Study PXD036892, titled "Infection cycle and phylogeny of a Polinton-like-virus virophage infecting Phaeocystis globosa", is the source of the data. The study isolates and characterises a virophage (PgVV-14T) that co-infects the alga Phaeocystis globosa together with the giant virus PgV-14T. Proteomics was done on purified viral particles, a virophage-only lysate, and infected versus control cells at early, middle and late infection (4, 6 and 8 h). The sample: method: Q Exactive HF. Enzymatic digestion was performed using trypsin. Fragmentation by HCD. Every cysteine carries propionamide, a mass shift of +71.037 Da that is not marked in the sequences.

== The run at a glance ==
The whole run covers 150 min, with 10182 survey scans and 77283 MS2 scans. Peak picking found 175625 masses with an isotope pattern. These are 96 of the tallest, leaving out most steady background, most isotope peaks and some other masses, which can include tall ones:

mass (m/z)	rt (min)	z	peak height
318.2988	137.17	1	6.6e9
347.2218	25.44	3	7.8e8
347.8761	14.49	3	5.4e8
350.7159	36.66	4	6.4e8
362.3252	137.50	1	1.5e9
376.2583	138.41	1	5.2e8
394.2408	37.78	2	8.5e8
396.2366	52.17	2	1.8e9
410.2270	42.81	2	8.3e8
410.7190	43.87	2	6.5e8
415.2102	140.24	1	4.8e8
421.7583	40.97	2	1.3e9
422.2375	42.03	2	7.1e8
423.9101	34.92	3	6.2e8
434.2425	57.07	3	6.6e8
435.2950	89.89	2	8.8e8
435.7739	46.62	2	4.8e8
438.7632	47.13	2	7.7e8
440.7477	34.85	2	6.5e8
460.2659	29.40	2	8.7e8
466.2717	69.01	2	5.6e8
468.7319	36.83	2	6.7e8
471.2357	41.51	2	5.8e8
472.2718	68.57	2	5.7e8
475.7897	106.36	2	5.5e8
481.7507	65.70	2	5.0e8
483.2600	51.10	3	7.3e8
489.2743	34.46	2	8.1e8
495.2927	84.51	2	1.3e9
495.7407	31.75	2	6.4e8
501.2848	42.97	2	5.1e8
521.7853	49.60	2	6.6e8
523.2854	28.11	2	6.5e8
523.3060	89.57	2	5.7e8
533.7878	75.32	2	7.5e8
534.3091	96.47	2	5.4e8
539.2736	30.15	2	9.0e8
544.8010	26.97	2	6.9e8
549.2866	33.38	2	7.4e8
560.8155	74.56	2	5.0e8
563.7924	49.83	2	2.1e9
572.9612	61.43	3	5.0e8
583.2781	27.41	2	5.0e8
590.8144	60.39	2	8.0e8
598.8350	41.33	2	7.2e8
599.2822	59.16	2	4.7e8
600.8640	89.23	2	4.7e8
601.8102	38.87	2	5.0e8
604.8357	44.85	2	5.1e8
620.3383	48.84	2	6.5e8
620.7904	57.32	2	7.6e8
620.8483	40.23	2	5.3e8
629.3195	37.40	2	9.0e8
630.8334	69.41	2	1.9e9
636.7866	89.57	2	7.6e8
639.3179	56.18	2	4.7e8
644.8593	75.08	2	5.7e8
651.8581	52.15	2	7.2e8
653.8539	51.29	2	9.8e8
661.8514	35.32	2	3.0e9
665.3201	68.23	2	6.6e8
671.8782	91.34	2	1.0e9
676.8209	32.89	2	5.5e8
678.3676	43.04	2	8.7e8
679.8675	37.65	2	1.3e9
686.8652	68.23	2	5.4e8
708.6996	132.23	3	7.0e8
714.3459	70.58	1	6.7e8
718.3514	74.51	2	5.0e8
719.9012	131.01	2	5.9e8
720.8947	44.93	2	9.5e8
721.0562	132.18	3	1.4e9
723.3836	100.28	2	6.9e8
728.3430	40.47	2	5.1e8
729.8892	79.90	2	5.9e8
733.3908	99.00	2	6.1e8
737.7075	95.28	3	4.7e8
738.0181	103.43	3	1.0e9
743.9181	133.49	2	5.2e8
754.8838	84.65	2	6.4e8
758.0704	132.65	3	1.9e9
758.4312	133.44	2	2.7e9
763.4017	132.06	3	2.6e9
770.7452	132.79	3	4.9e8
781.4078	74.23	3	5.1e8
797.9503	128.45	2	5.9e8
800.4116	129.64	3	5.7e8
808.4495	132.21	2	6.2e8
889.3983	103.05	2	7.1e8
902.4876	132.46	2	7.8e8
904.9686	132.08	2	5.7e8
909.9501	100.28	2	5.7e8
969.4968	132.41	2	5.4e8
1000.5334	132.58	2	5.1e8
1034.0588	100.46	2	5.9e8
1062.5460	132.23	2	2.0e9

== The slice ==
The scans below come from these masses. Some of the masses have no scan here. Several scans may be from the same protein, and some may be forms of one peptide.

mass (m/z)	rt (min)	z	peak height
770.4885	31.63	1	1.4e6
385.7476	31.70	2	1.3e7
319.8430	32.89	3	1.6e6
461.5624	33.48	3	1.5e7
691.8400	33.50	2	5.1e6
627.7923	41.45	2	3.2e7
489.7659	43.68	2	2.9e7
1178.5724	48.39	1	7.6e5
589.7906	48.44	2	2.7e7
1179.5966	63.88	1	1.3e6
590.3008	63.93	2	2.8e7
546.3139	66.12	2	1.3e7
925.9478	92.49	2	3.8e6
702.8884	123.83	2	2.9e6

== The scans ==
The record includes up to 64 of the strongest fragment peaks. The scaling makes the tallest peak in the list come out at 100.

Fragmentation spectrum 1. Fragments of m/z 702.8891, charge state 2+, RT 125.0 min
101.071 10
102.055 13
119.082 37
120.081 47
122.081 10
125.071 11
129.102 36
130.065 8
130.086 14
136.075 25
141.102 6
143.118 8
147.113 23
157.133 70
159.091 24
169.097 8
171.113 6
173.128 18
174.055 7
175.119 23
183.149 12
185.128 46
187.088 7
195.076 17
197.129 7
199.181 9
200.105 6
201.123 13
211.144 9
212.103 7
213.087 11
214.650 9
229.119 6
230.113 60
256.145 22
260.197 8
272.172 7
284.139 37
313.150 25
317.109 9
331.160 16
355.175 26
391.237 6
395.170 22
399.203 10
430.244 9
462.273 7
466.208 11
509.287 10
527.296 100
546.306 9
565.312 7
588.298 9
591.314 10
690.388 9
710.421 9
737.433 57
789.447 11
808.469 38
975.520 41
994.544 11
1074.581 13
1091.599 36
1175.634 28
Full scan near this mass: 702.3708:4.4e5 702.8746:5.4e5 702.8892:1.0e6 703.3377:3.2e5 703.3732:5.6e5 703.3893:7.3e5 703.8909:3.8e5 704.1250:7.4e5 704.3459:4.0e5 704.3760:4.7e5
Plausible peptides:
1. AIEPWAPLPPWK (0.99)
Protein: Uncharacterized protein (PANT1444_LOCUS19241, A0A7S0NE39, Phaeocystis antarctica)
Peak annotations: {"147.113": "y1", "430.244": "y3", "527.296": "y4", "737.433": "y6", "808.469": "y7", "994.544": "y8", "1091.599": "y9", "546.306": "y9++", "185.128": "b2", "975.520": "b9", "129.102": "y1-H2O", "130.086": "y1-NH3", "509.287": "y4-H2O", "1074.581": "y9-NH3", "157.133": "a2", "355.175": "PWA internal", "565.312": "PWAPL internal", "102.055": "imm. E", "159.091": "imm. W"}

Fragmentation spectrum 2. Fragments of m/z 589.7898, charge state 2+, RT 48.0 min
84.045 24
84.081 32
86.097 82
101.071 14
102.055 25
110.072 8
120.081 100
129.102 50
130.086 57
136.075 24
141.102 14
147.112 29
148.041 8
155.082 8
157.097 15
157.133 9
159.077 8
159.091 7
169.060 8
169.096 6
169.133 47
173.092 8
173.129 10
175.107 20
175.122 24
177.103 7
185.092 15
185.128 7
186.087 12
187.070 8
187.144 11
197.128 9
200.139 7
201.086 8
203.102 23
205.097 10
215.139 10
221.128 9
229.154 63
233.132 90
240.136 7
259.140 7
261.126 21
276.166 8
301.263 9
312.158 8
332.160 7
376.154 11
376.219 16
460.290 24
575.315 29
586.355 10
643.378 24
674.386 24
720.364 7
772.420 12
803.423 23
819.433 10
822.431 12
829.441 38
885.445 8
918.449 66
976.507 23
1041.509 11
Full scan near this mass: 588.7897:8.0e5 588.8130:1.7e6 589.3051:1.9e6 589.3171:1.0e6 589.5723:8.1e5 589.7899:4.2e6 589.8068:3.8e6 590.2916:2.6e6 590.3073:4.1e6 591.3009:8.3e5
Plausible peptides:
1. M(+15.99)IDEVDAITR (0.99)
Protein: Uncharacterized protein (PANT1444_LOCUS19241, A0A7S0NE39, Phaeocystis antarctica)
Peak annotations: {"175.122": "y1", "276.166": "y2", "460.290": "y4", "575.315": "y5", "674.386": "y6", "803.423": "y7", "918.449": "y8", "261.126": "b2", "376.154": "b3", "259.140": "y2-NH3", "197.128": "b2-CH4SO", "312.158": "b3-CH4SO", "233.132": "a2", "84.045": "imm. E-H2O", "86.097": "imm. L/I", "102.055": "imm. E"}

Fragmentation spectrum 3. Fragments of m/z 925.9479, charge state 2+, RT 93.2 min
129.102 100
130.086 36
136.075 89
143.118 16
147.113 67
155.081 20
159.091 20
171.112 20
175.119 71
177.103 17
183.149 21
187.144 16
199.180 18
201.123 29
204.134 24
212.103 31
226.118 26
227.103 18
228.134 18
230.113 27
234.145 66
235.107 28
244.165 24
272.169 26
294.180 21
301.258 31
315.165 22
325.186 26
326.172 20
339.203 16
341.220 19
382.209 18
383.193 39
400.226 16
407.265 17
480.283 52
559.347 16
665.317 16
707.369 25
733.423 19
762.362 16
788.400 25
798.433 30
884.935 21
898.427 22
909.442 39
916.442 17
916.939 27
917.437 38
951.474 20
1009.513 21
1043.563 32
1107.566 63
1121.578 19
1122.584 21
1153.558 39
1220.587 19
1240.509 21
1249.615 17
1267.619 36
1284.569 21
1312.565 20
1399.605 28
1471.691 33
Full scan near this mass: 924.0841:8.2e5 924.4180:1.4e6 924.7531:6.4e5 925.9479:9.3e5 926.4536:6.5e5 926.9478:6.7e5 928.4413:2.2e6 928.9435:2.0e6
Plausible peptides:
1. QPLKDDMANDEIFVSK with an M+1 precursor (0.60)
2. Q(+0.98)PLKDDMANDEIFVSK (0.05)
Protein: Uncharacterized protein (PANT1444_LOCUS19241, A0A7S0NE39, Phaeocystis antarctica), if the peptide is right
Peak annotations for the leading candidate: {"147.113": "y1", "234.145": "y2", "480.283": "y4", "951.474": "y8", "1153.558": "y10", "226.118": "b2", "339.203": "b3", "129.102": "y1-H2O", "130.086": "y1-NH3", "1240.509": "b11-NH3", "916.442": "precursor-H2O++", "916.939": "precursor-NH3++", "917.437": "precursor-NH3++ 13C"}

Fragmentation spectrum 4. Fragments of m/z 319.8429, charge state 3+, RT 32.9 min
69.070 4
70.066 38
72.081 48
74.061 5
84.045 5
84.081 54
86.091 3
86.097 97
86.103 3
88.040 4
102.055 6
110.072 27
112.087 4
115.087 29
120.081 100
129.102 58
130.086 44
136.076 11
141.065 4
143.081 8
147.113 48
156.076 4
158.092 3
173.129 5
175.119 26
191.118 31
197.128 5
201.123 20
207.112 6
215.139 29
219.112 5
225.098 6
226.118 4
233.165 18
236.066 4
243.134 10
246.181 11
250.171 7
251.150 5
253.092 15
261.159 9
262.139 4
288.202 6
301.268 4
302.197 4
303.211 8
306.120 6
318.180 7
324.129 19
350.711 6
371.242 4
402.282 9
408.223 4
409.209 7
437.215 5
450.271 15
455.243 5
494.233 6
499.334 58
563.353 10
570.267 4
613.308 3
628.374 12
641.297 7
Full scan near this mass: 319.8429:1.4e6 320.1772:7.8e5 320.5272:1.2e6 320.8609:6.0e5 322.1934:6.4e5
Plausible peptides:
1. AADHLGFVK (0.99)
Protein: Uncharacterized protein (PANT1444_LOCUS19241, A0A7S0NE39, Phaeocystis antarctica)
Peak annotations: {"147.113": "y1", "74.061": "y1++", "246.181": "y2", "197.128": "y3++", "450.271": "y4", "563.353": "y5", "350.711": "y6++", "408.223": "y7++", "143.081": "b2", "129.102": "y1-H2O", "130.086": "y1-NH3", "115.087": "a2", "225.098": "DH-CO internal", "251.150": "HL internal", "253.092": "DH internal", "318.180": "LGF internal", "324.129": "ADH internal", "437.215": "ADHL internal", "455.243": "HLGF internal", "72.081": "imm. V", "84.081": "imm. K-NH3", "86.097": "imm. L/I", "88.040": "imm. D", "110.072": "imm. H", "120.081": "imm. F"}

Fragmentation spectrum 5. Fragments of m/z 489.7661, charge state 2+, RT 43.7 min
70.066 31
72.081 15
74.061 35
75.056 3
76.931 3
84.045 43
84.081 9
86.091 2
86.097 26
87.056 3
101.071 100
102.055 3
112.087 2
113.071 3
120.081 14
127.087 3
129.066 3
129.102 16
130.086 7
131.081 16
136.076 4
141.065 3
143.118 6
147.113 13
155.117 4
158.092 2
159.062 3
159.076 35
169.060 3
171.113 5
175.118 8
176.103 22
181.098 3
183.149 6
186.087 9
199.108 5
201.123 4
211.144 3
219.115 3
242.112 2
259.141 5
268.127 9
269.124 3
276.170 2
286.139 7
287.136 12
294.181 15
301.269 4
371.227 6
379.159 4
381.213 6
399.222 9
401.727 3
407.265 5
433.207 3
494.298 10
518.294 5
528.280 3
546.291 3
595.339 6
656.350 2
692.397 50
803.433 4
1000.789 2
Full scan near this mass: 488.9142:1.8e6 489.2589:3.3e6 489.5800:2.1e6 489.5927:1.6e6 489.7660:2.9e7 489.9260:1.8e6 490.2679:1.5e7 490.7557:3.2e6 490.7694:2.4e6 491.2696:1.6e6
Plausible peptides:
1. TGQPTSLFK (0.99)
Protein: Uncharacterized protein (PANT1444_LOCUS19241, A0A7S0NE39, Phaeocystis antarctica)
Peak annotations: {"147.113": "y1", "294.181": "y2", "407.265": "y3", "494.298": "y4", "595.339": "y5", "692.397": "y6", "159.076": "b2", "287.136": "b3", "129.102": "y1-H2O", "130.086": "y1-NH3", "276.170": "y2-H2O", "803.433": "y7-NH3", "401.727": "y7-H2O++", "141.065": "b2-H2O", "269.124": "b3-H2O", "74.061": "a1", "131.081": "a2", "259.141": "a3", "158.092": "GQ-CO internal", "171.113": "PT-CO internal", "181.098": "PT-H2O internal", "186.087": "GQ internal", "199.108": "PT internal", "201.123": "SL internal", "268.127": "PTS-H2O internal", "286.139": "PTS internal", "399.222": "PTSL internal", "546.291": "PTSLF internal", "70.066": "imm. P", "84.045": "imm. Q-NH3", "84.081": "imm. K-NH3", "86.097": "imm. L/I", "101.071": "imm. Q", "120.081": "imm. F"}

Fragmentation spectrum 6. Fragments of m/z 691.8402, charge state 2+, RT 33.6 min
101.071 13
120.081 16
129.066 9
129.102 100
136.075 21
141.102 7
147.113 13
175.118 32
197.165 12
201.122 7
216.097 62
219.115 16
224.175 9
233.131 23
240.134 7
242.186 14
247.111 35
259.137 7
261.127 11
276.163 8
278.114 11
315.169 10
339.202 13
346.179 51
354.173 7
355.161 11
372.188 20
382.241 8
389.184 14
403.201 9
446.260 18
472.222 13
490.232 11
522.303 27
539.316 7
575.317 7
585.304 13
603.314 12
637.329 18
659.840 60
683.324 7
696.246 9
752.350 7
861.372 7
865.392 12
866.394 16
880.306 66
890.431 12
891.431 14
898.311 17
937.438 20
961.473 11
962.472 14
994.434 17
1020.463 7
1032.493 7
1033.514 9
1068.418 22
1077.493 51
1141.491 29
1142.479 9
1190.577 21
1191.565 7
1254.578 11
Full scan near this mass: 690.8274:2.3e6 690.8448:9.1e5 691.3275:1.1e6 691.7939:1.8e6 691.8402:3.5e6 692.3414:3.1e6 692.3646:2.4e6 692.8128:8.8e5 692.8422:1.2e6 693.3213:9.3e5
Plausible peptides:
1. KLGM(+15.99)ANDDFVTR (0.99)
Protein: Uncharacterized protein (PANT1444_LOCUS19241, A0A7S0NE39, Phaeocystis antarctica)
Peak annotations: {"175.118": "y1", "276.163": "y2", "522.303": "y4", "637.329": "y5", "752.350": "y6", "866.394": "y7", "937.438": "y8", "1141.491": "y10", "1254.578": "y11", "242.186": "b2", "861.372": "b8", "259.137": "y2-NH3", "1077.493": "y10-CH4SO", "1190.577": "y11-CH4SO", "224.175": "b2-H2O", "382.241": "b4-CH4SO", "659.840": "precursor-CH4SO++", "683.324": "precursor-NH3++", "120.081": "imm. F"}

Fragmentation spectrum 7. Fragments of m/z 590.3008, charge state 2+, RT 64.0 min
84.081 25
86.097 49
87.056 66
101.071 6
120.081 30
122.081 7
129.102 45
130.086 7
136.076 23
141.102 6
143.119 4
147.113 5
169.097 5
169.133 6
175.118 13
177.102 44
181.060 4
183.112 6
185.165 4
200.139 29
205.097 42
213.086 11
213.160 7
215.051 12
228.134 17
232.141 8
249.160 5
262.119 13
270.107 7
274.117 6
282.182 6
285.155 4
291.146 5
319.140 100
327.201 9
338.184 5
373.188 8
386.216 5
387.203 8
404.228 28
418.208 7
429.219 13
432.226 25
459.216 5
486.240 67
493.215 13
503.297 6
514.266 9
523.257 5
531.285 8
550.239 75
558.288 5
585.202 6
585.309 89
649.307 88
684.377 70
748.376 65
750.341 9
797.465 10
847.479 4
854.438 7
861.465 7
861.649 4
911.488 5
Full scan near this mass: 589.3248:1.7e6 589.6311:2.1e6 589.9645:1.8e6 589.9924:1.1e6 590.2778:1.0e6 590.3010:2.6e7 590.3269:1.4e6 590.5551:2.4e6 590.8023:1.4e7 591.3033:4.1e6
Plausible peptides:
1. GFNLVVGGGM(+15.99)GR (0.99)
Protein: Uncharacterized protein (PANT1444_LOCUS19241, A0A7S0NE39, Phaeocystis antarctica)
Peak annotations: {"175.118": "y1", "232.141": "y2", "493.215": "y5", "550.239": "y6", "649.307": "y7", "748.376": "y8", "861.465": "y9", "205.097": "b2", "319.140": "b3", "432.226": "b4", "531.285": "b5", "429.219": "y5-CH4SO", "486.240": "y6-CH4SO", "585.309": "y7-CH4SO", "684.377": "y8-CH4SO", "797.465": "y9-CH4SO", "514.266": "b5-NH3", "177.102": "a2", "291.146": "a3", "404.228": "a4", "503.297": "a5", "185.165": "LV-CO internal", "200.139": "NL-CO internal", "213.160": "LV internal", "228.134": "NL internal", "262.119": "FN internal", "327.201": "NLV internal", "86.097": "imm. L/I", "87.056": "imm. N", "120.081": "imm. F"}

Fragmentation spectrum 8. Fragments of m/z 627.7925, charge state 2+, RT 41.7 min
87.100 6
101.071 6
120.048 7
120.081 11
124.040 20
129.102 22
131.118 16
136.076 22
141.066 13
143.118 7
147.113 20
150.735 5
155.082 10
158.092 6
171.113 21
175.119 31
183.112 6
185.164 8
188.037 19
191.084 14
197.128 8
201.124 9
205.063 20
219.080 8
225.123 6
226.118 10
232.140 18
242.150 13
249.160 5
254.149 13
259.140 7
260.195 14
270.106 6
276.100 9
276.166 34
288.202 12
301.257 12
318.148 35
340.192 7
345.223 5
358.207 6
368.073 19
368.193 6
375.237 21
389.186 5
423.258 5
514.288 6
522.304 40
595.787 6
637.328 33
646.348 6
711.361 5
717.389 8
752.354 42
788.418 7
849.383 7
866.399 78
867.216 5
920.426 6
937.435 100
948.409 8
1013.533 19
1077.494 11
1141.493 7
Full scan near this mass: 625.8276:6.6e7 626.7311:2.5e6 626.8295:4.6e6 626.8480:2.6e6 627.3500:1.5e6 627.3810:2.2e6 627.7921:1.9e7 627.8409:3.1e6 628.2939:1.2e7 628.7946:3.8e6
Against scan 6, the neutral mass is about 128.10 Da lighter. Recurring here: scan 6's y1, y2, y4, y5, y6, y7, y8 and y10.
Plausible peptides:
1. LGM(+15.99)ANDDFVTR (0.99)
Protein: Uncharacterized protein (PANT1444_LOCUS19241, A0A7S0NE39, Phaeocystis antarctica)
Peak annotations: {"175.119": "y1", "276.166": "y2", "375.237": "y3", "522.304": "y4", "637.328": "y5", "752.354": "y6", "866.399": "y7", "937.435": "y8", "1141.493": "y10", "171.113": "b2", "318.148": "b3", "389.186": "b4", "158.092": "y1-NH3", "259.140": "y2-NH3", "358.207": "y3-NH3", "1077.494": "y10-CH4SO", "254.149": "b3-CH4SO", "143.118": "a2", "183.112": "VT-H2O internal", "191.084": "M(+15.99)A-CO internal", "201.124": "VT internal", "205.063": "GM(+15.99) internal", "219.080": "M(+15.99)A internal", "276.100": "GM(+15.99)A internal", "120.081": "imm. F"}

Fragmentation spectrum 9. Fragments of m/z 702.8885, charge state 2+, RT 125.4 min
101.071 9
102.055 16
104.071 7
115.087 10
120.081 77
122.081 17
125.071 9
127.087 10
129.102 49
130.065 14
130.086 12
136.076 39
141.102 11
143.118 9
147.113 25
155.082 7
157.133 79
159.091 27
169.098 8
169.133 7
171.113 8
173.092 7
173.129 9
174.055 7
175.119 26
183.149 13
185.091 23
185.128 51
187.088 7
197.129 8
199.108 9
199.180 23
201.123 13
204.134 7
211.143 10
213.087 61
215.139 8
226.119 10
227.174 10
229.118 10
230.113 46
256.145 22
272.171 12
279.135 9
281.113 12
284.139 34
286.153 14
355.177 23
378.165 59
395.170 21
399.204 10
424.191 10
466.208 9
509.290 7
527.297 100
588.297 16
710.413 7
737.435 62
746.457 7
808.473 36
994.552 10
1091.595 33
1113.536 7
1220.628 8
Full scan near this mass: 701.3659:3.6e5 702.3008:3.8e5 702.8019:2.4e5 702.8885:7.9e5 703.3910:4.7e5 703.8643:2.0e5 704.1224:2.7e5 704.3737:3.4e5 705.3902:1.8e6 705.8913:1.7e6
The same precursor as scan 1 and at about the same time. Recurring here: scan 1's b2, y1, y4, y6, y7, y8 and y9.
Plausible peptides:
1. AIEPWAPLPPWK (0.99)
Protein: Uncharacterized protein (PANT1444_LOCUS19241, A0A7S0NE39, Phaeocystis antarctica)
Peak annotations: {"147.113": "y1", "527.297": "y4", "737.435": "y6", "808.473": "y7", "994.552": "y8", "1091.595": "y9", "185.128": "b2", "129.102": "y1-H2O", "130.086": "y1-NH3", "509.290": "y4-H2O", "157.133": "a2", "355.177": "PWA internal", "102.055": "imm. E", "159.091": "imm. W"}

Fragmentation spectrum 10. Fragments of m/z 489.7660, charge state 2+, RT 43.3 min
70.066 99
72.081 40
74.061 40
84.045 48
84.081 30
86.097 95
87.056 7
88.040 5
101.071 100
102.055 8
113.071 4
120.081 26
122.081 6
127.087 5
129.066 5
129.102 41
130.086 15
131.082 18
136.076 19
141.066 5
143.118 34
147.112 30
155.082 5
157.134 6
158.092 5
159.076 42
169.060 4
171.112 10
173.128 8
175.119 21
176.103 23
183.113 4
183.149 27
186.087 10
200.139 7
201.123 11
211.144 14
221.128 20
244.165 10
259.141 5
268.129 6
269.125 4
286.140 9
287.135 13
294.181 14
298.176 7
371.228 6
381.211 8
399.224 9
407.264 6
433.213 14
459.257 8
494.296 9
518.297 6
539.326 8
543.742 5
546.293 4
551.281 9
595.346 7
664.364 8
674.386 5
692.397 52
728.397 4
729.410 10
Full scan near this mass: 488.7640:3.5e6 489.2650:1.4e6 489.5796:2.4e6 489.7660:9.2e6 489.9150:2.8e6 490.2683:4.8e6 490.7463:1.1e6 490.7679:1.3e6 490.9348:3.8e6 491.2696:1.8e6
Same precursor as scan 5 and at about the same time. Shared peaks include scan 5's b2, b3, y1, y2, y3, y4, y5 and y6.
Plausible peptides:
1. TGQPTSLFK (0.99)
Protein: Uncharacterized protein (PANT1444_LOCUS19241, A0A7S0NE39, Phaeocystis antarctica)
Peak annotations: {"147.112": "y1", "294.181": "y2", "407.264": "y3", "494.296": "y4", "595.346": "y5", "298.176": "y5++", "692.397": "y6", "159.076": "b2", "287.135": "b3", "129.102": "y1-H2O", "130.086": "y1-NH3", "674.386": "y6-H2O", "141.066": "b2-H2O", "269.125": "b3-H2O", "74.061": "a1", "131.082": "a2", "259.141": "a3", "158.092": "GQ-CO internal", "173.128": "SL-CO internal", "183.113": "SL-H2O internal", "186.087": "GQ internal", "201.123": "SL internal", "268.129": "PTS-H2O internal", "286.140": "PTS internal", "399.224": "PTSL internal", "546.293": "PTSLF internal", "70.066": "imm. P", "84.045": "imm. Q-NH3", "84.081": "imm. K-NH3", "86.097": "imm. L/I", "101.071": "imm. Q", "120.081": "imm. F"}

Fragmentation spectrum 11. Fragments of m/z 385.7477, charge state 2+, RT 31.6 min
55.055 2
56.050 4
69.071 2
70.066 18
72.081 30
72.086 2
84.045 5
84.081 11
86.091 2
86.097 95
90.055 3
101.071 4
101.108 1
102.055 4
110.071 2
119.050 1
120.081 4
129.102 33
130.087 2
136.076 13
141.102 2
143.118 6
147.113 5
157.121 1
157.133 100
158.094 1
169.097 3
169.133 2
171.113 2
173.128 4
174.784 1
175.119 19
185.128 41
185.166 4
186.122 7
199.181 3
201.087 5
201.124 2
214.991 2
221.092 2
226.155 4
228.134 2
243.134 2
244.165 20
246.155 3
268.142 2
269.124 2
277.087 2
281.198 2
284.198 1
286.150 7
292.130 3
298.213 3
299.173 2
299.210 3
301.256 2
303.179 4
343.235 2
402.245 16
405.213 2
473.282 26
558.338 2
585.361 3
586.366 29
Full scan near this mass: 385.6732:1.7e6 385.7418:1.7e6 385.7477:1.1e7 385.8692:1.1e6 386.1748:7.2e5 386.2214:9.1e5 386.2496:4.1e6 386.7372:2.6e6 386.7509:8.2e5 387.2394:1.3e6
Plausible peptides:
1. AILAVQR (0.95)
Protein: Uncharacterized protein (PANT1444_LOCUS19241, A0A7S0NE39, Phaeocystis antarctica)
Peak annotations: {"175.119": "y1", "303.179": "y2", "402.245": "y3", "473.282": "y4", "586.366": "y5", "185.128": "b2", "298.213": "b3", "158.094": "y1-NH3", "286.150": "y2-NH3", "157.133": "a2", "143.118": "AV-CO internal", "171.113": "AV internal", "228.134": "VQ internal", "284.198": "LAV internal", "299.173": "AVQ internal", "72.081": "imm. V", "84.045": "imm. Q-NH3", "86.097": "imm. L/I", "101.071": "imm. Q"}

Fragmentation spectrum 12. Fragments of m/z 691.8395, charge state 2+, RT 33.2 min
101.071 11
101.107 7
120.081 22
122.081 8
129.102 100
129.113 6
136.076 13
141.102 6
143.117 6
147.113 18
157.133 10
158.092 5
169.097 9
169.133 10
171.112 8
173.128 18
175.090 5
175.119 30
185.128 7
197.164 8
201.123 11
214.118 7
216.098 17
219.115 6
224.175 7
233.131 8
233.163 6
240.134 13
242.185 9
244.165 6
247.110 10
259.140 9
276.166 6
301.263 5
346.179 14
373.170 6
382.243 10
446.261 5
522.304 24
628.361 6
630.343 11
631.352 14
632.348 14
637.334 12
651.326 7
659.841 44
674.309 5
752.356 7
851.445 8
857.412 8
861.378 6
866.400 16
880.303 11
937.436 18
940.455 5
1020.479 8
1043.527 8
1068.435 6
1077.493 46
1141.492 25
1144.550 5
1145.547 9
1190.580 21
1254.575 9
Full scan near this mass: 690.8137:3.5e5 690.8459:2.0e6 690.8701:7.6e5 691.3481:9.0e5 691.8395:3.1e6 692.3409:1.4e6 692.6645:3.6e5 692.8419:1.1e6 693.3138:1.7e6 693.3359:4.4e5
Same precursor as scan 6 and at about the same time. The peaks in common include scan 6's y2, y4, y5, y6, y7, y8, y10 and y11.
Plausible peptides:
1. KLGM(+15.99)ANDDFVTR (0.99)
Protein: Uncharacterized protein (PANT1444_LOCUS19241, A0A7S0NE39, Phaeocystis antarctica)
Peak annotations: {"175.119": "y1", "276.166": "y2", "522.304": "y4", "637.334": "y5", "752.356": "y6", "866.400": "y7", "937.436": "y8", "1141.492": "y10", "1254.575": "y11", "242.185": "b2", "861.378": "b8", "158.092": "y1-NH3", "259.140": "y2-NH3", "1020.479": "y9-CH4SO", "1077.493": "y10-CH4SO", "1190.580": "y11-CH4SO", "224.175": "b2-H2O", "382.243": "b4-CH4SO", "101.107": "a1", "659.841": "precursor-CH4SO++", "120.081": "imm. F", "129.113": "imm. R"}

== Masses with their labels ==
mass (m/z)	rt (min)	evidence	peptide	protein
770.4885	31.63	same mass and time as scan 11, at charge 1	AILAVQR	Uncharacterized protein (A0A7S0NE39)
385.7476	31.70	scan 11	AILAVQR	Uncharacterized protein (A0A7S0NE39)
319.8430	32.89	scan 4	AADHLGFVK	Uncharacterized protein (A0A7S0NE39)
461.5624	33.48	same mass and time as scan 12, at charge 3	KLGM(+15.99)ANDDFVTR	Uncharacterized protein (A0A7S0NE39)
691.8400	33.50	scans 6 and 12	KLGM(+15.99)ANDDFVTR	Uncharacterized protein (A0A7S0NE39)
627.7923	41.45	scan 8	LGM(+15.99)ANDDFVTR	Uncharacterized protein (A0A7S0NE39)
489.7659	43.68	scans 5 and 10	TGQPTSLFK	Uncharacterized protein (A0A7S0NE39)
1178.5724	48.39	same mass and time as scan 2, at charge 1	M(+15.99)IDEVDAITR	Uncharacterized protein (A0A7S0NE39)
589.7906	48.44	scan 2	M(+15.99)IDEVDAITR	Uncharacterized protein (A0A7S0NE39)
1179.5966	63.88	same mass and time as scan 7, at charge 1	GFNLVVGGGM(+15.99)GR	Uncharacterized protein (A0A7S0NE39)
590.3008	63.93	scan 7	GFNLVVGGGM(+15.99)GR	Uncharacterized protein (A0A7S0NE39)
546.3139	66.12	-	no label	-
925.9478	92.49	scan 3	QPLKDDMANDEIFVSK with an M+1 precursor (uncertain)	Uncharacterized protein (A0A7S0NE39), if the peptide is right
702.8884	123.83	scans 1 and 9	AIEPWAPLPPWK	Uncharacterized protein (A0A7S0NE39)

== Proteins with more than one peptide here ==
- Scans 1, 2, 4, 5, 6, 7, 8, 9, 10, 11 and 12: 8 peptides of Uncharacterized protein (PANT1444_LOCUS19241, A0A7S0NE39, Phaeocystis antarctica). These scans cover residues 350-361, 372-380, 390-396, 432-443, 524-533, 568-579 and 619-627 of its 672 residues. Scan 3 may belong here too.